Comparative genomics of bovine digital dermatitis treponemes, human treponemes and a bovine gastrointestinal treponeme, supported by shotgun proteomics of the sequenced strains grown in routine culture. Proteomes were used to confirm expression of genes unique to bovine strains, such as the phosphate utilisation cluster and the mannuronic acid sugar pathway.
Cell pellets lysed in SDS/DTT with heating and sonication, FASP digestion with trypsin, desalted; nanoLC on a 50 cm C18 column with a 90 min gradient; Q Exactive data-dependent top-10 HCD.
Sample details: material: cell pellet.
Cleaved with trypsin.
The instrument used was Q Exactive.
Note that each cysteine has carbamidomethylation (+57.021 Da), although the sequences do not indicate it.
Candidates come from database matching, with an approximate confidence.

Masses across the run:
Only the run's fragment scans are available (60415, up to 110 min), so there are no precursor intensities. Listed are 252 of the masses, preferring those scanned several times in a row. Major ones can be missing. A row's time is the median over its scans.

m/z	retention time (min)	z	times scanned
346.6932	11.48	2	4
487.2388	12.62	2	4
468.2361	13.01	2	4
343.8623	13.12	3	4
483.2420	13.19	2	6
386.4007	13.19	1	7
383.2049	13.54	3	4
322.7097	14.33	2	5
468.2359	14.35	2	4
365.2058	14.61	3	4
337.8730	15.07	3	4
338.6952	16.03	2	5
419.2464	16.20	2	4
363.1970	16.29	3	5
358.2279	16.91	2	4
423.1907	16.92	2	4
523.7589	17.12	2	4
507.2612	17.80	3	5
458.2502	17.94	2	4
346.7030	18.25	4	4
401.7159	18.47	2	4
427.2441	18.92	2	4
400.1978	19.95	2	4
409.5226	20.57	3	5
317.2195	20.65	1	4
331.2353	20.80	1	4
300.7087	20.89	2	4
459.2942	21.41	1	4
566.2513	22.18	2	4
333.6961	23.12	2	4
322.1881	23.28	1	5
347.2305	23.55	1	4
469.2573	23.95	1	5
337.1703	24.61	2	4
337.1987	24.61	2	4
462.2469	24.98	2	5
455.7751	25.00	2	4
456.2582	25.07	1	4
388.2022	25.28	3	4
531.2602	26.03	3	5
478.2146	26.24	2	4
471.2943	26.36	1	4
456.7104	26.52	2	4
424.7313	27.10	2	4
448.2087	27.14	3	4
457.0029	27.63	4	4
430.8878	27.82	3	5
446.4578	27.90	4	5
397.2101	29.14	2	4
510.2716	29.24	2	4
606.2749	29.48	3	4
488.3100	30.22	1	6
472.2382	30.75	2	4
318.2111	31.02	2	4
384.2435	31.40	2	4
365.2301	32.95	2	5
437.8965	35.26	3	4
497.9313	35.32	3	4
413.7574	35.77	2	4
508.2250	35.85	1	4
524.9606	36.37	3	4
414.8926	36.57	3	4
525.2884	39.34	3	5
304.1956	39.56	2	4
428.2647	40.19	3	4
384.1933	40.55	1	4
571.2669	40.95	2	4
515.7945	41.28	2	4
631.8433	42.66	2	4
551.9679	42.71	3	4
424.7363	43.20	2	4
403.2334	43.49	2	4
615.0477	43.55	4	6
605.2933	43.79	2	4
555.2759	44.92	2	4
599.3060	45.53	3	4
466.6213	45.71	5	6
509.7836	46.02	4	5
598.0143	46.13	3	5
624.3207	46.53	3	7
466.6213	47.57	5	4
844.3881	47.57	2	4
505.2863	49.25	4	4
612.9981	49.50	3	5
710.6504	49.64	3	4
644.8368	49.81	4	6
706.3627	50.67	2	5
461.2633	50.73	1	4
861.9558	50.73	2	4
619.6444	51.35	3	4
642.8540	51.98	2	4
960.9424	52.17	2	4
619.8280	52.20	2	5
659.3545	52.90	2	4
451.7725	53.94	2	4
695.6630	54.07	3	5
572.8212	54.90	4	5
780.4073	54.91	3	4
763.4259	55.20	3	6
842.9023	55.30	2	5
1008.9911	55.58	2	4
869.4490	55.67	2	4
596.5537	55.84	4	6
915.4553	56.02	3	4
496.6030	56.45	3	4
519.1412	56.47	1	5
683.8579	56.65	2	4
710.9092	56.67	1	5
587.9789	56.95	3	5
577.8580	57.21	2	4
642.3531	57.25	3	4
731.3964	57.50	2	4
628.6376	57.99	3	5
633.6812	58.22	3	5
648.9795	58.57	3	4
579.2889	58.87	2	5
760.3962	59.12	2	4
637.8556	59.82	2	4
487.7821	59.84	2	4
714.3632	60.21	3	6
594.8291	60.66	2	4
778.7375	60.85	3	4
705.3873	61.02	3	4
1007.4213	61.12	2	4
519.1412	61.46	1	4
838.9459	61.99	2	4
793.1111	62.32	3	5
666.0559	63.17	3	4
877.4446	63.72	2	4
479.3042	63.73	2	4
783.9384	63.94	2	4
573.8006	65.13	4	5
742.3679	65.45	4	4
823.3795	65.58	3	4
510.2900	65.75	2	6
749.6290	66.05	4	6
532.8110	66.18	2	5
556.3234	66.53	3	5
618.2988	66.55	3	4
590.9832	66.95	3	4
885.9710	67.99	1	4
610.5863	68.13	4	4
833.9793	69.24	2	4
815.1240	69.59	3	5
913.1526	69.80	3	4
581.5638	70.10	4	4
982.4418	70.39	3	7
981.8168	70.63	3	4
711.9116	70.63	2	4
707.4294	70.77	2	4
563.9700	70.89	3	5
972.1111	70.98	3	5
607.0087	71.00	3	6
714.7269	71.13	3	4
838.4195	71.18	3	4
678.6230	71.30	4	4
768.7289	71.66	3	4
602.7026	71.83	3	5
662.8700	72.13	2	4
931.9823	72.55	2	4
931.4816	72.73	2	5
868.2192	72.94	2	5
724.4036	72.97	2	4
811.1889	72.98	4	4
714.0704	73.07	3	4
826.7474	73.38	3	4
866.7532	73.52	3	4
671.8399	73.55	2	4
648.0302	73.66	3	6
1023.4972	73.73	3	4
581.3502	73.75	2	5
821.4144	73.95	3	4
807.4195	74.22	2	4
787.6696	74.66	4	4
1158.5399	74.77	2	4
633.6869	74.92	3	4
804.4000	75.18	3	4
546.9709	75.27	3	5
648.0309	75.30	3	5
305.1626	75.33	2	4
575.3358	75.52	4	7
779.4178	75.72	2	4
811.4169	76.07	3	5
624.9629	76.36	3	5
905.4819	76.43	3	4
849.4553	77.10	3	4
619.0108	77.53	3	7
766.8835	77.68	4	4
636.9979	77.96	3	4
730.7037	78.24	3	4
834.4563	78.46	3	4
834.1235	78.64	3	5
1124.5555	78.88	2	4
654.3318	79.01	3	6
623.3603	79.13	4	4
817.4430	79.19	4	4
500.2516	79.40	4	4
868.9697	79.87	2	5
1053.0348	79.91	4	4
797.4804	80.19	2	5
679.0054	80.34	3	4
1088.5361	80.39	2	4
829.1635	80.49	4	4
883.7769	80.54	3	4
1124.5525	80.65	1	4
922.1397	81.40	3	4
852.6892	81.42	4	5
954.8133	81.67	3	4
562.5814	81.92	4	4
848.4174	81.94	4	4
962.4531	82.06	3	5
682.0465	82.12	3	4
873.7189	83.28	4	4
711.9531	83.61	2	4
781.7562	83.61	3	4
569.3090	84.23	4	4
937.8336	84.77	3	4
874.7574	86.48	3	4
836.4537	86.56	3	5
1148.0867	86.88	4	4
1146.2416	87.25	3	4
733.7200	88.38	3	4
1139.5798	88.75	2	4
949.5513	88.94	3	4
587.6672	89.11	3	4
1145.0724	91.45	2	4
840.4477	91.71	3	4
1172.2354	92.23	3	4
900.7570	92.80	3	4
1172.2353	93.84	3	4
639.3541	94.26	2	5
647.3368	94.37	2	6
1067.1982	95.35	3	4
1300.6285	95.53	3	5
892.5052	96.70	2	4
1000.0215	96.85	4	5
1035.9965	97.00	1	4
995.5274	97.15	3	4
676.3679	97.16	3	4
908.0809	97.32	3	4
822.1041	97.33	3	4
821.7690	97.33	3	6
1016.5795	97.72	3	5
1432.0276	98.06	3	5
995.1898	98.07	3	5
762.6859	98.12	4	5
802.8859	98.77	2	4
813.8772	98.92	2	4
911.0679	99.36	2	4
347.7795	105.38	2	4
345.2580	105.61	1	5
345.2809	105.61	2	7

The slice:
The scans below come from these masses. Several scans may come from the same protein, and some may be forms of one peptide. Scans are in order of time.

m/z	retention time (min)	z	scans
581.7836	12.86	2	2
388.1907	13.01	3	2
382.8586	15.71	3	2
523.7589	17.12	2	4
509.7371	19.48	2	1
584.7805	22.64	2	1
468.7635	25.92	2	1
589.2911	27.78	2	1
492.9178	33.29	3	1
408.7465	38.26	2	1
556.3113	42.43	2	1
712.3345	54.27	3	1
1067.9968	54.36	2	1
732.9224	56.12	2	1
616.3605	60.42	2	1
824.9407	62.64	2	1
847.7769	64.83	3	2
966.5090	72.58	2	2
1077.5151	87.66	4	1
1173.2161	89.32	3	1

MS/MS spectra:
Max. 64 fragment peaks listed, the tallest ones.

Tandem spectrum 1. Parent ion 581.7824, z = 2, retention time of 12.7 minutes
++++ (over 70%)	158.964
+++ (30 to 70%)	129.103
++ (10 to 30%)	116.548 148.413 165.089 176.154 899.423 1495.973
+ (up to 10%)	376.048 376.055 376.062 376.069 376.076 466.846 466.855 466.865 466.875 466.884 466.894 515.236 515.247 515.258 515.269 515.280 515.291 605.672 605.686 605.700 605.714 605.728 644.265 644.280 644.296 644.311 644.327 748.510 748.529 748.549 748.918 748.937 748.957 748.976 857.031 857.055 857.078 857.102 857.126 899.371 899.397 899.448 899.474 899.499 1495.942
Ranked matches:
- KAATM[Oxidation]EGGPER | 60%
Peak labels:
515.258,y5
644.296,y6
899.423,y9-CH4SO

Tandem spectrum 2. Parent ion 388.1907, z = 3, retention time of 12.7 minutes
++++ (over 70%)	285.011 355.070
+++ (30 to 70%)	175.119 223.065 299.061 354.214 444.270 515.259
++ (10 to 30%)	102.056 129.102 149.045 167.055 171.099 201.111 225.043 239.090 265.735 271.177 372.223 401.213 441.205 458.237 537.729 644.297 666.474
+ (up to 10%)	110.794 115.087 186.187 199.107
Ranked matches:
- KAATM[Oxidation]EGGPER | 99%
Peak labels:
175.119,y1
401.213,y3
201.111,y3²⁺
458.237,y4
515.259,y5
644.297,y6
271.177,b3
372.223,b4
441.205,y4-NH3
354.214,b4-H2O
102.056,Imm-E

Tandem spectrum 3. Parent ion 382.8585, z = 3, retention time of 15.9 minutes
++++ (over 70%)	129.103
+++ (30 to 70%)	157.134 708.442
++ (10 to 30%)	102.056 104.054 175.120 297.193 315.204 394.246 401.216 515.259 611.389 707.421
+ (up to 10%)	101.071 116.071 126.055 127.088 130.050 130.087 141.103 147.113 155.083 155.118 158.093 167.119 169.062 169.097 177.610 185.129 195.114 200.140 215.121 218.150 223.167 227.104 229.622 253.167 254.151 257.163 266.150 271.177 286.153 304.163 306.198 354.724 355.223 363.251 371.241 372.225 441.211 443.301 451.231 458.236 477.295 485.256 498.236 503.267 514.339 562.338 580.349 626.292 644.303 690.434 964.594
Relative to scan 2, the neutral mass is about 16.00 Da lighter. The peaks in common include scan 2's b3, b4, y1, y3, y4, y5 and y6.
Ranked matches:
- KAATMEGGPER | 99%
Peak labels:
175.120,y1
304.163,y2
401.216,y3
458.236,y4
229.622,y4²⁺
515.259,y5
644.303,y6
200.140,b2
271.177,b3
372.225,b4
503.267,b5
158.093,y1-NH3
286.153,y2-H2O
441.211,y4-NH3
498.236,y5-NH3
626.292,y6-H2O
253.167,b3-H2O
254.151,b3-NH3
127.088,b3-H2O²⁺
177.610,b4-H2O²⁺
485.256,b5-H2O
102.056,Imm-E
104.054,Imm-M
Likely also present: AIGAKPPAKPAK, charge 3, m/z 383.58; its peaks: y1 147.113, b2 185.129, y2 218.150, y3 315.204, y4 443.301, y5 514.339, y6 611.389, y7 708.442, y10 964.594

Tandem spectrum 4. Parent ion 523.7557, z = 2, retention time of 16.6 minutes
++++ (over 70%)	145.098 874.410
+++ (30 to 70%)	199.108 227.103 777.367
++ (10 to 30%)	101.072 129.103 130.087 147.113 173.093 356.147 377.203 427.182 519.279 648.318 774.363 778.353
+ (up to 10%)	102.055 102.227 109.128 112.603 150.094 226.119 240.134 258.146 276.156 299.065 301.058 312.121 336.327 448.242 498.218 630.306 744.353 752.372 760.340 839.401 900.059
Ranked matches:
- TAPEEAATEK | 99%
Peak labels:
147.113,y1
276.156,y2
377.203,y3
448.242,y4
519.279,y5
648.318,y6
777.367,y7
874.410,y8
173.093,b2
129.103,y1-H2O
130.087,y1-NH3
258.146,y2-H2O
630.306,y6-H2O
760.340,y7-NH3
145.098,a2
199.108,int(PE-CO)
227.103,int(PE)
356.147,int(PEE)
427.182,int(APEE)
498.218,int(PEEAA)
102.055,Imm-E

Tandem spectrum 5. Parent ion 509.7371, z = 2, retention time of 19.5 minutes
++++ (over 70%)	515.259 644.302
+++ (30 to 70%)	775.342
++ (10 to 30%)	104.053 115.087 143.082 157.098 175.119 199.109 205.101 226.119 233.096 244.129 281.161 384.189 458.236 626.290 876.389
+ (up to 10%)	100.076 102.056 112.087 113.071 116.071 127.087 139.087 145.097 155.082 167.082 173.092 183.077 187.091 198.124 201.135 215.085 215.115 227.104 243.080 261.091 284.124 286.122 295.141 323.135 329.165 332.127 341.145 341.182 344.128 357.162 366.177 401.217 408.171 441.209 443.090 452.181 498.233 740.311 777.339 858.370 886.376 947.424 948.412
Relative to scan 3, this peptide measures about 128.09 Da lighter. Shared peaks include scan 3's y1, y3, y4, y5 and y6. Shifted by that mass: that scan's b3 to 143.082 (b2 here), b4 to 244.129 (b3 here).
Ranked matches:
- AATMEGGPER | 99%
Peak labels:
175.119,y1
401.217,y3
458.236,y4
515.259,y5
644.302,y6
775.342,y7
876.389,y8
947.424,y9
143.082,b2
244.129,b3
384.189,y3-NH3
441.209,y4-NH3
498.233,y5-NH3
626.290,y6-H2O
226.119,b3-H2O
357.162,b4-H2O
115.087,a2
127.087,int(GP-CO)
145.097,int(AT-CO)
155.082,int(GP)
173.092,int(AT)
199.109,int(PE-CO)
205.101,int(TM-CO)
215.085,int(TM-H2O)
227.104,int(PE)
233.096,int(TM)
243.080,int(ME-H2O)
261.091,int(ME)
284.124,int(GPE)
341.145,int(EGGP)
102.056,Imm-E
104.053,Imm-M
112.087,Imm-R-NH3

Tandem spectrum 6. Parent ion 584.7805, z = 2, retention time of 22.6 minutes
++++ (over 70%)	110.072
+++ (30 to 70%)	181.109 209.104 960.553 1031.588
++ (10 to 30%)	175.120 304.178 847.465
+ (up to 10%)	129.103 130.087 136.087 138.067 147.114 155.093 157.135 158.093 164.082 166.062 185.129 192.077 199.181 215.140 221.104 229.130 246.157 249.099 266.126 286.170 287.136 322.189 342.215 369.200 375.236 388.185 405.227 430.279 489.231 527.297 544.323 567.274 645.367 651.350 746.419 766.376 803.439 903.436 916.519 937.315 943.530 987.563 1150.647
Ranked matches:
- HQHDFEISR | 99%
Peak labels:
175.120,y1
375.236,y3
651.350,y5
766.376,y6
903.436,y7
266.126,b2
158.093,y1-NH3
249.099,b2-NH3
110.072,Imm-H
Likely also present: HALTTTNAIAR, charge 2, m/z 584.83; its peaks: b2 209.104, y2 246.157, b3 322.189, y4 430.279, y5 544.323, y6 645.367, y7 746.419, y8 847.465, y9 960.553, y10 1031.588

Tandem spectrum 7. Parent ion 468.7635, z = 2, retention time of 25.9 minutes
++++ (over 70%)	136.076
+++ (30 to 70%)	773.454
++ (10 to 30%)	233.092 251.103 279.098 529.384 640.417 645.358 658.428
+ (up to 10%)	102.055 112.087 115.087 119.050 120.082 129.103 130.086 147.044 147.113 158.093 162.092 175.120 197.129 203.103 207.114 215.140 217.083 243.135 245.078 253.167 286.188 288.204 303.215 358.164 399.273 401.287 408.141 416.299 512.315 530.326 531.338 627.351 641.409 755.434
Ranked matches:
- YDELLRK | 99%
Peak labels:
147.113,y1
303.215,y2
416.299,y3
529.384,y4
658.428,y5
773.454,y6
279.098,b2
408.141,b3
129.103,y1-H2O
130.086,y1-NH3
286.188,y2-NH3
399.273,y3-NH3
640.417,y5-H2O
251.103,a2
215.140,int(EL-CO)
217.083,int(DE-CO)
243.135,int(EL)
245.078,int(DE)
358.164,int(DEL)
102.055,Imm-E
112.087,Imm-R-NH3
136.076,Imm-Y

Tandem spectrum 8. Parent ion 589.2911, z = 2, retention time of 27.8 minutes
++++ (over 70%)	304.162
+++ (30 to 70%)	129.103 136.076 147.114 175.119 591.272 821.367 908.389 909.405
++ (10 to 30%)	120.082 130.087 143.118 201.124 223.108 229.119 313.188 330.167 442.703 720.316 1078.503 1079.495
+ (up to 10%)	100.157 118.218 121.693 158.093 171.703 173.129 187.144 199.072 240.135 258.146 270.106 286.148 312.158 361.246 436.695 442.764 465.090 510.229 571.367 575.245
Ranked matches:
- VGLSTETADER | 99%
Peak labels:
175.119,y1
304.162,y2
591.272,y5
720.316,y6
821.367,y7
908.389,y8
1078.503,y10
158.093,y1-NH3
286.148,y2-H2O
129.103,a2
173.129,int(LS-CO)
201.124,int(LS)
240.135,int(GLS-H2O)
258.146,int(GLS)

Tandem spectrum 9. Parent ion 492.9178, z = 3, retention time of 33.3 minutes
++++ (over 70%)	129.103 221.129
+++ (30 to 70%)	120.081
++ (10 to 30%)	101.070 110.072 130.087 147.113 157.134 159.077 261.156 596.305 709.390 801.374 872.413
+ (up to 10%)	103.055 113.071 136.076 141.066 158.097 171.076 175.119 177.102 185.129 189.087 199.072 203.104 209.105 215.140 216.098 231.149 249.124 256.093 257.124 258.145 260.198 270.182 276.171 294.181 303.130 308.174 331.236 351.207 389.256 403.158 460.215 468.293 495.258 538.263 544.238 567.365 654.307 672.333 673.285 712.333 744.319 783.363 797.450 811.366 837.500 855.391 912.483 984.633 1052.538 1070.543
Ranked matches:
- TFSAGTDTEVHALK | 99%
Peak labels:
147.113,y1
260.198,y2
331.236,y3
468.293,y4
567.365,y5
797.450,y7
912.483,y8
1070.543,y10
249.124,b2
129.103,y1-H2O
130.087,y1-NH3
1052.538,y10-H2O
221.129,a2
216.098,int(SAG)
308.174,int(VHA)
110.072,Imm-H
120.081,Imm-F
Likely also present: FKITSNFK, charge 2, m/z 492.78; its peaks: b2 276.171, y2 294.181, b3 389.256, y4 495.258, y5 596.305, y6 709.390

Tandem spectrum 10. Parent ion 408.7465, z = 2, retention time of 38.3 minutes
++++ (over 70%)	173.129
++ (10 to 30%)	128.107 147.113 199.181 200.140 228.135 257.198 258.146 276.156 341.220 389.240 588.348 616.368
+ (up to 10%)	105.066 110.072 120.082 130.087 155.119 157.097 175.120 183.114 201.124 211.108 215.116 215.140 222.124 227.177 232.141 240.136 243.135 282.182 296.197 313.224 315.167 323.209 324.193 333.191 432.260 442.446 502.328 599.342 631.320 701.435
Ranked matches:
- SINLLEK | 98%
Peak labels:
147.113,y1
276.156,y2
389.240,y3
502.328,y4
616.368,y5
201.124,b2
315.167,b3
130.087,y1-NH3
258.146,y2-H2O
599.342,y5-NH3
183.114,b2-H2O
173.129,a2
200.140,int(IN-CO)
215.140,int(LE-CO)
228.135,int(IN)
243.135,int(LE)
341.220,int(INL)
Likely also present: LLGVVTGR, charge 2, m/z 407.76; its peaks: y1 175.120, b2 227.177, y2 232.141, y3 333.191, y4 432.260, y6 588.348, y7 701.435

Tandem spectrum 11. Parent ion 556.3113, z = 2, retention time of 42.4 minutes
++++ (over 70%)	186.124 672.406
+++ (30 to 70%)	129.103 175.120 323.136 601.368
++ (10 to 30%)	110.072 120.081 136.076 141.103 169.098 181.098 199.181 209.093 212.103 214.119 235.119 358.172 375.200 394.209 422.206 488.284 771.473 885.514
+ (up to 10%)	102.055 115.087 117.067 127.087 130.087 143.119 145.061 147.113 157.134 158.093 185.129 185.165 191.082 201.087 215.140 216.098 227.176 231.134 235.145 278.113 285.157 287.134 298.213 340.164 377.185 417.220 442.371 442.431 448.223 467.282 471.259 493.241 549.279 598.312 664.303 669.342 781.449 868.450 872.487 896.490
Ranked matches:
- EPNVALIAER | 99%
Peak labels:
175.120,y1
375.200,y3
488.284,y4
601.368,y5
672.406,y6
771.473,y7
885.514,y8
158.093,y1-NH3
287.134,y2-NH3
358.172,y3-NH3
471.259,y4-NH3
209.093,b2-H2O
323.136,b3-H2O
422.206,b4-H2O
493.241,b5-H2O
102.055,a1
157.134,int(AL-CO)
185.129,int(AL)
186.124,int(NV-CO)
199.181,int(LI-CO)
201.087,int(AE)
212.103,int(PN)
214.119,int(NV)
227.176,int(LI)
285.157,int(NVA)
298.213,int(ALI)

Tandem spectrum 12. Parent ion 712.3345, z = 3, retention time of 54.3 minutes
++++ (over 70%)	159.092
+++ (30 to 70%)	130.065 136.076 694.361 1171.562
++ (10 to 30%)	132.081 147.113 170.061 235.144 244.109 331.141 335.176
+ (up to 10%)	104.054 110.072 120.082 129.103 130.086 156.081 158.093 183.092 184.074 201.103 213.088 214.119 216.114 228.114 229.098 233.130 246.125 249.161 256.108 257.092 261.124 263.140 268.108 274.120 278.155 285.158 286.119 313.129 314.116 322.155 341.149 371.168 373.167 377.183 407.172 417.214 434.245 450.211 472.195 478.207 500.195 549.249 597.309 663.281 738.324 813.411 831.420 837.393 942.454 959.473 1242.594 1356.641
Ranked matches:
- WSGWYVNAPDQHPYVGMK | 99%
Peak labels:
147.113,y1
278.155,y2
335.176,y3
434.245,y4
597.309,y5
694.361,y6
831.420,y7
959.473,y8
1171.562,y10
1242.594,y11
1356.641,y12
274.120,b2
331.141,b3
129.103,y1-H2O
130.086,y1-NH3
417.214,y4-NH3
942.454,y8-NH3
256.108,b2-H2O
313.129,b3-H2O
246.125,a2
213.088,int(PD)
214.119,int(VN)
216.114,int(GW-CO)
233.130,int(PY-CO)
235.144,int(YV-CO)
244.109,int(GW)
261.124,int(PY)
263.140,int(YV)
285.158,int(VNA)
341.149,int(PDQ)
377.183,int(YVN)
407.172,int(GWY)
478.207,int(PDQH)
738.324,int(PDQHPY)
104.054,Imm-M
110.072,Imm-H
136.076,Imm-Y
159.092,Imm-W

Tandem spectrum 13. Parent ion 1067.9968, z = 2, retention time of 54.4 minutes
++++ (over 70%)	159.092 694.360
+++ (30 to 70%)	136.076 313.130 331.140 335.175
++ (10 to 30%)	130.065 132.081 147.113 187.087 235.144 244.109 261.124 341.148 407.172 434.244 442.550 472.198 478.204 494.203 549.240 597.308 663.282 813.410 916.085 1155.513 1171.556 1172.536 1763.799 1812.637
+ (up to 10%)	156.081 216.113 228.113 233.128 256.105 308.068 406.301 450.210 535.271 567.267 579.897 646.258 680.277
Same neutral mass as scan 12, in a different charge state and at about the same time. Recurring here: scan 12's b3, y1, y3, y4, y5, y6 and y10.
Ranked matches:
- WSGWYVNAPDQHPYVGMK | 90%
Peak labels:
147.113,y1
335.175,y3
434.244,y4
597.308,y5
694.360,y6
1171.556,y10
331.140,b3
680.277,b5
261.124,y2-NH3
256.105,b2-H2O
313.130,b3-H2O
216.113,int(GW-CO)
244.109,int(GW)
341.148,int(PDQ)
407.172,int(GWY)
478.204,int(PDQH)
494.203,int(SGWY)
136.076,Imm-Y
159.092,Imm-W

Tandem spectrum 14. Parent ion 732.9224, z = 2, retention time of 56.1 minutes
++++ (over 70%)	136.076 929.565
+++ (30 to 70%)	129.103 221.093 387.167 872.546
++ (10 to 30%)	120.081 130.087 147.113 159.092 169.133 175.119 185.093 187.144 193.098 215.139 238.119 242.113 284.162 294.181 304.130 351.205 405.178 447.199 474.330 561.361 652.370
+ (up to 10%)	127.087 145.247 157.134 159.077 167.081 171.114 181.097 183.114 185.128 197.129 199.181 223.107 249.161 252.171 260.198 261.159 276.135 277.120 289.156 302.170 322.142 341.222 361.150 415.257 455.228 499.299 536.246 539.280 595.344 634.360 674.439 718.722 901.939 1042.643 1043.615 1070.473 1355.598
Ranked matches:
- YGTTIGPTISTIIK | 99%
Peak labels:
147.113,y1
260.198,y2
474.330,y4
561.361,y5
674.439,y6
872.546,y8
929.565,y9
1042.643,y10
221.093,b2
322.142,b3
129.103,y1-H2O
130.087,y1-NH3
304.130,b3-H2O
405.178,b4-H2O
193.098,a2
159.077,int(GT)
171.114,int(IG)
187.144,int(TI-CO)
197.129,int(TI-H2O)
215.139,int(TI)
284.162,int(TIS-H2O)
302.170,int(TIS)
415.257,int(ISTI)
136.076,Imm-Y

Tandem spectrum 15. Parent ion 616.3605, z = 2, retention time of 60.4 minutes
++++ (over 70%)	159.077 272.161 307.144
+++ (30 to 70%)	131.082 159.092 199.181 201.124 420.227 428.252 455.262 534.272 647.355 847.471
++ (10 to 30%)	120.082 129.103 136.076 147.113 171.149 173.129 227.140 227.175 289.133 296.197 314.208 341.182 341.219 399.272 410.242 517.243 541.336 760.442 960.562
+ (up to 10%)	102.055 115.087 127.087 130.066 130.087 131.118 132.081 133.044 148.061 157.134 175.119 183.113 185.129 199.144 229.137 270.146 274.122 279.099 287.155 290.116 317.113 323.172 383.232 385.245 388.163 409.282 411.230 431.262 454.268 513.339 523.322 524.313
Ranked matches:
- SALISIINICK | 99%
Peak labels:
147.113,y1
307.144,y2
420.227,y3
534.272,y4
647.355,y5
760.442,y6
847.471,y7
960.562,y8
159.077,b2
272.161,b3
385.245,b4
129.103,y1-H2O
130.087,y1-NH3
289.133,y2-H2O
290.116,y2-NH3
517.243,y4-NH3
454.268,b5-H2O
131.082,a2
157.134,int(AL-CO)
173.129,int(IS-CO)
183.113,int(IS-H2O)
185.129,int(AL)
199.181,int(LI-CO)
201.124,int(IS)
227.175,int(LI)
274.122,int(IC)
296.197,int(LIS-H2O)
314.208,int(LIS)
341.219,int(IIN)
388.163,int(NIC)
428.252,int(SIIN)
133.044,Imm-C(cam)

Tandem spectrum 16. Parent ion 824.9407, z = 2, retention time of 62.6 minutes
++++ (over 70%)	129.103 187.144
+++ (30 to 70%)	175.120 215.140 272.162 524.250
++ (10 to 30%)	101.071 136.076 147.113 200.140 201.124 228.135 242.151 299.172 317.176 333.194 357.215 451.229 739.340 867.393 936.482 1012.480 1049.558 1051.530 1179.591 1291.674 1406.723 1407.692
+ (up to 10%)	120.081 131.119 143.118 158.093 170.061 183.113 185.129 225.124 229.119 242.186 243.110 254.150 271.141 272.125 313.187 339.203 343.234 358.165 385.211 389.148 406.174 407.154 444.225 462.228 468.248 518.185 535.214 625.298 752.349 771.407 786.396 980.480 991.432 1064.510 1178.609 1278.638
Ranked matches:
- TLGVNIAIQNYEWK | 99%
Peak labels:
147.113,y1
333.194,y2
462.228,y3
625.298,y4
739.340,y5
867.393,y6
980.480,y7
1051.530,y8
1278.638,y10
215.140,b2
272.162,b3
129.103,y1-H2O
444.225,y3-H2O
254.150,b3-H2O
468.248,b5-NH3
187.144,a2
271.141,int(GVN)
299.172,int(NIA)
313.187,int(AIQ)
389.148,int(NYE-H2O)
406.174,int(QNY)
407.154,int(NYE)
535.214,int(QNYE)
101.071,Imm-Q
136.076,Imm-Y

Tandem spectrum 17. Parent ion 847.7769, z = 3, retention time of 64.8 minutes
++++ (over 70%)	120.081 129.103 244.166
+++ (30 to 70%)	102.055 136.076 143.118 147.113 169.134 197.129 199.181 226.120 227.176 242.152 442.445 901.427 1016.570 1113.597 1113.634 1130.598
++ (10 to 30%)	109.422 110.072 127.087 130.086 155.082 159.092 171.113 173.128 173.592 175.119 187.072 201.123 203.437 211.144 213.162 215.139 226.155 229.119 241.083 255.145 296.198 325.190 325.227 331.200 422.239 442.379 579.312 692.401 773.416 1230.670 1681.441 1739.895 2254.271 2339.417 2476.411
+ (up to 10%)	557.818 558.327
Ranked matches:
- IIFMDHGSIVEEGPPQVIFTSPK | 90%
Peak labels:
147.113,y1
244.166,y2
331.200,y3
579.312,y5
692.401,y6
1016.570,y9
1113.634,y10
227.176,b2
901.427,b8
129.103,y1-H2O
130.086,y1-NH3
226.155,y2-H2O
199.181,a2
325.190,int(PQV)
422.239,int(PPQV)
102.055,Imm-E
110.072,Imm-H
120.081,Imm-F

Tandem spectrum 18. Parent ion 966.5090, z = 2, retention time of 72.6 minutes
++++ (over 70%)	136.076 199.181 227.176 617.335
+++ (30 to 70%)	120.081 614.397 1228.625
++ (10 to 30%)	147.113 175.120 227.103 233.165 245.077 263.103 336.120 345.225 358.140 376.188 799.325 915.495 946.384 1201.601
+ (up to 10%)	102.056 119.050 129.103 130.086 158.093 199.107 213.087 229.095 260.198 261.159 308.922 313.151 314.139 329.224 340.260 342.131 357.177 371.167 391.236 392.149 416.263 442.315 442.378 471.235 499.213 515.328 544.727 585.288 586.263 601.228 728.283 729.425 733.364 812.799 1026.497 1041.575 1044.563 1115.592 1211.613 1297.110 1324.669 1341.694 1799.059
Ranked matches:
- ILLFDEPTSALDPEMIK | 90%
Peak labels:
147.113,y1
260.198,y2
391.236,y3
617.335,y5
1201.601,y11
227.176,b2
340.260,b3
129.103,y1-H2O
130.086,y1-NH3
199.181,a2
342.131,int(DEP)
357.177,int(PTSA)
358.140,int(PEM)
376.188,int(LFD)
392.149,int(FDE)
585.288,int(PTSALD)
102.056,Imm-E
120.081,Imm-F
Likely also present: DPNTGENAFYGDYLINAQGEDVVAGIR, charge 3, m/z 966.79; its peaks: y1 175.120, b2 213.087, y3 345.225, y4 416.263, y5 515.328, y6 614.397, b7 728.283, y7 729.425, b8 799.325, y9 915.495, y12 1228.625

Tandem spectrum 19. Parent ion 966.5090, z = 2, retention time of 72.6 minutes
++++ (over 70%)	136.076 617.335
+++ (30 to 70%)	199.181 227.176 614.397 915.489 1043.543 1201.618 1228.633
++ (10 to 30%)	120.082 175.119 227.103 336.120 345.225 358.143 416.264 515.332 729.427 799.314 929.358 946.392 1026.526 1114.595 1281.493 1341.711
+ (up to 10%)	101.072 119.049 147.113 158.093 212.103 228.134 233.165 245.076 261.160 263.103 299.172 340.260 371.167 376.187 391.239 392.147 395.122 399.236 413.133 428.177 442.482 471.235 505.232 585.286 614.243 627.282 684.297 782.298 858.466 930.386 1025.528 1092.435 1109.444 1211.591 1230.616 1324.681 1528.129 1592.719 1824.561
Same precursor as scan 18 and at about the same time. Shared peaks include scan 18's b2, b3, y1, y3, y5 and y11.
Ranked matches:
- ILLFDEPTSALDPEMIK | 90%
Peak labels:
147.113,y1
391.239,y3
617.335,y5
1201.618,y11
227.176,b2
340.260,b3
199.181,a2
358.143,int(PEM)
376.187,int(LFD)
392.147,int(FDE)
505.232,int(LFDE)
585.286,int(PTSALD)
120.082,Imm-F
Likely also present: DPNTGENAFYGDYLINAQGEDVVAGIR, charge 3, m/z 966.79; its peaks: y1 175.119, y3 345.225, y4 416.264, b4 428.177, y5 515.332, b6 614.243, y6 614.397, y7 729.427, y8 858.466, y9 915.489, b9 946.392, y10 1043.543, y11 1114.595, y12 1228.633, y13 1341.711

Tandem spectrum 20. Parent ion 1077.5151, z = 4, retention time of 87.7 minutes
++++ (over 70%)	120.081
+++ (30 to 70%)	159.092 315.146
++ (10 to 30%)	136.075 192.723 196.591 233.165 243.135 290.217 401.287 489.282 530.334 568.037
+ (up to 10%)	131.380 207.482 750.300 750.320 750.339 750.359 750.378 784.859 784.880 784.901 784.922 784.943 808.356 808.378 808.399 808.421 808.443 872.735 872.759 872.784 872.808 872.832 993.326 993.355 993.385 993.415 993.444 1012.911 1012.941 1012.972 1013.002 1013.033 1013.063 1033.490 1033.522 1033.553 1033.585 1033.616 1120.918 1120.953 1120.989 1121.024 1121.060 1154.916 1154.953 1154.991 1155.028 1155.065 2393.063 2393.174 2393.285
Ranked matches:
- AGWVGDYQDPNTFLELFITDGGNNDGLYSNPKYDELLR | 60%
Peak labels:
401.287,y3
530.334,y4
808.421,y6
1013.002,y18²⁺
1121.024,y20²⁺
315.146,b3
243.135,int(LE)
120.081,Imm-F
136.075,Imm-Y
159.092,Imm-W

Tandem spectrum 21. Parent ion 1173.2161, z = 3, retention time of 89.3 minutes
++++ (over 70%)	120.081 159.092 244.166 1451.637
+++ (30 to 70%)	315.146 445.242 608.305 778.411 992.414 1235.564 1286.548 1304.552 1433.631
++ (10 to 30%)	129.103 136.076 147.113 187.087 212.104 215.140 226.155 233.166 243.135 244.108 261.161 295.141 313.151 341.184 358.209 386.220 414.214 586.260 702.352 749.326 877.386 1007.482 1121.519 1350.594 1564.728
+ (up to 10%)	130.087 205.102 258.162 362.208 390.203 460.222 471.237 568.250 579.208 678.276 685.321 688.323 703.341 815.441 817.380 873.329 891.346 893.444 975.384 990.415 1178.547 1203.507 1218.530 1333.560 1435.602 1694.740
Ranked matches:
- AGWVGDYQDPNTFLELFITDGGNNDGLYSNPK | 99%
Peak labels:
147.113,y1
244.166,y2
358.209,y3
445.242,y4
608.305,y5
778.411,y7
893.444,y8
1007.482,y9
1121.519,y10
1178.547,y11
1235.564,y12
1350.594,y13
315.146,b3
414.214,b4
471.237,b5
586.260,b6
749.326,b7
877.386,b8
992.414,b9
1203.507,b11
1304.552,b12
1451.637,b13
129.103,y1-H2O
130.087,y1-NH3
226.155,y2-H2O
341.184,y3-NH3
1333.560,y13-NH3
568.250,b6-H2O
975.384,b9-NH3
1286.548,b12-H2O
386.220,a4
212.104,int(PN)
215.140,int(IT)
233.166,int(FL-CO)
243.135,int(LE)
244.108,int(GW)
261.161,int(FL)
295.141,int(PNT-H2O)
313.151,int(PNT)
362.208,int(TFL)
390.203,int(FLE)
460.222,int(PNTF)
702.352,int(PNTFLE)
120.081,Imm-F
136.076,Imm-Y
159.092,Imm-W

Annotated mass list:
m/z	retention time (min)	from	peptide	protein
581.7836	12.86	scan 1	KAATM[Oxidation]EGGPER (uncertain)	Peptide ABC transporter substrate-binding protein (A0AAE6IUE4), if the peptide is right
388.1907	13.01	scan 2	KAATM[Oxidation]EGGPER	Peptide ABC transporter substrate-binding protein (A0AAE6IUE4)
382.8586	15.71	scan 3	KAATMEGGPER	Peptide ABC transporter substrate-binding protein (A0AAE6IUE4)
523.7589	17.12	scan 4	TAPEEAATEK	DUF3100 domain-containing protein (A0A0B7GQI6)
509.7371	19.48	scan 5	AATMEGGPER	Peptide ABC transporter substrate-binding protein (A0AAE6IUE4)
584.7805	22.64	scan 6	HQHDFEISR	Peptide ABC transporter substrate-binding protein (A0AAE6IUE4)
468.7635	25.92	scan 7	YDELLRK	Peptide ABC transporter substrate-binding protein (A0AAE6IUE4)
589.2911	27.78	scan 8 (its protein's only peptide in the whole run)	VGLSTETADER	Cation-transporting P-type ATPase N-terminal domain-containing protein (A0A0B7H0U8) (rests on one peptide)
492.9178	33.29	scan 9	TFSAGTDTEVHALK	aapP
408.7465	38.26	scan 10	SINLLEK	aapP
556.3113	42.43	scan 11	EPNVALIAER	DUF3100 domain-containing protein (A0A0B7GQI6)
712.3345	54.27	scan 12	WSGWYVNAPDQHPYVGMK	Peptide ABC transporter substrate-binding protein (A0AAE6IUE4)
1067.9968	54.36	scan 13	WSGWYVNAPDQHPYVGMK	Peptide ABC transporter substrate-binding protein (A0AAE6IUE4)
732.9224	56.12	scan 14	YGTTIGPTISTIIK	DUF3100 domain-containing protein (A0A0B7GQI6)
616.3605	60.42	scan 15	SALISIINICK	aapP
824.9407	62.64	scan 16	TLGVNIAIQNYEWK	Peptide ABC transporter substrate-binding protein (A0AAE6IUE4)
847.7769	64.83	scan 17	IIFMDHGSIVEEGPPQVIFTSPK	aapP
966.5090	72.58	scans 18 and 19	ILLFDEPTSALDPEMIK	aapP
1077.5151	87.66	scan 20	AGWVGDYQDPNTFLELFITDGGNNDGLYSNPKYDELLR (uncertain)	Peptide ABC transporter substrate-binding protein (A0AAE6IUE4), if the peptide is right
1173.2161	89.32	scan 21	AGWVGDYQDPNTFLELFITDGGNNDGLYSNPK	Peptide ABC transporter substrate-binding protein (A0AAE6IUE4)

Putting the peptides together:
- Scans 2, 3, 5, 6, 7, 12, 13, 16 and 21: 7 peptides of Peptide ABC transporter substrate-binding protein (FUT82_11305, A0AAE6IUE4, Treponema phagedenis). These scans cover residues 398-411, 418-475 and 509-526 of its 529 residues. Scans 1 and 20 may belong here too.
- Scans 4, 11 and 14: 3 peptides of DUF3100 domain-containing protein (FUT82_06715, A0A0B7GQI6, Treponema phagedenis). These scans cover residues 78-91, 133-142 and 257-266 of its 274 residues.
- Scans 9, 10, 15, 17, 18 and 19: 5 peptides of Amino-acid transporter subunit ATP-binding component of ABC superfamily (aapP, A0A0B7GY86, Treponema phagedenis). These scans cover residues 2-26, 54-60, 165-181 and 214-236 of its 248 residues.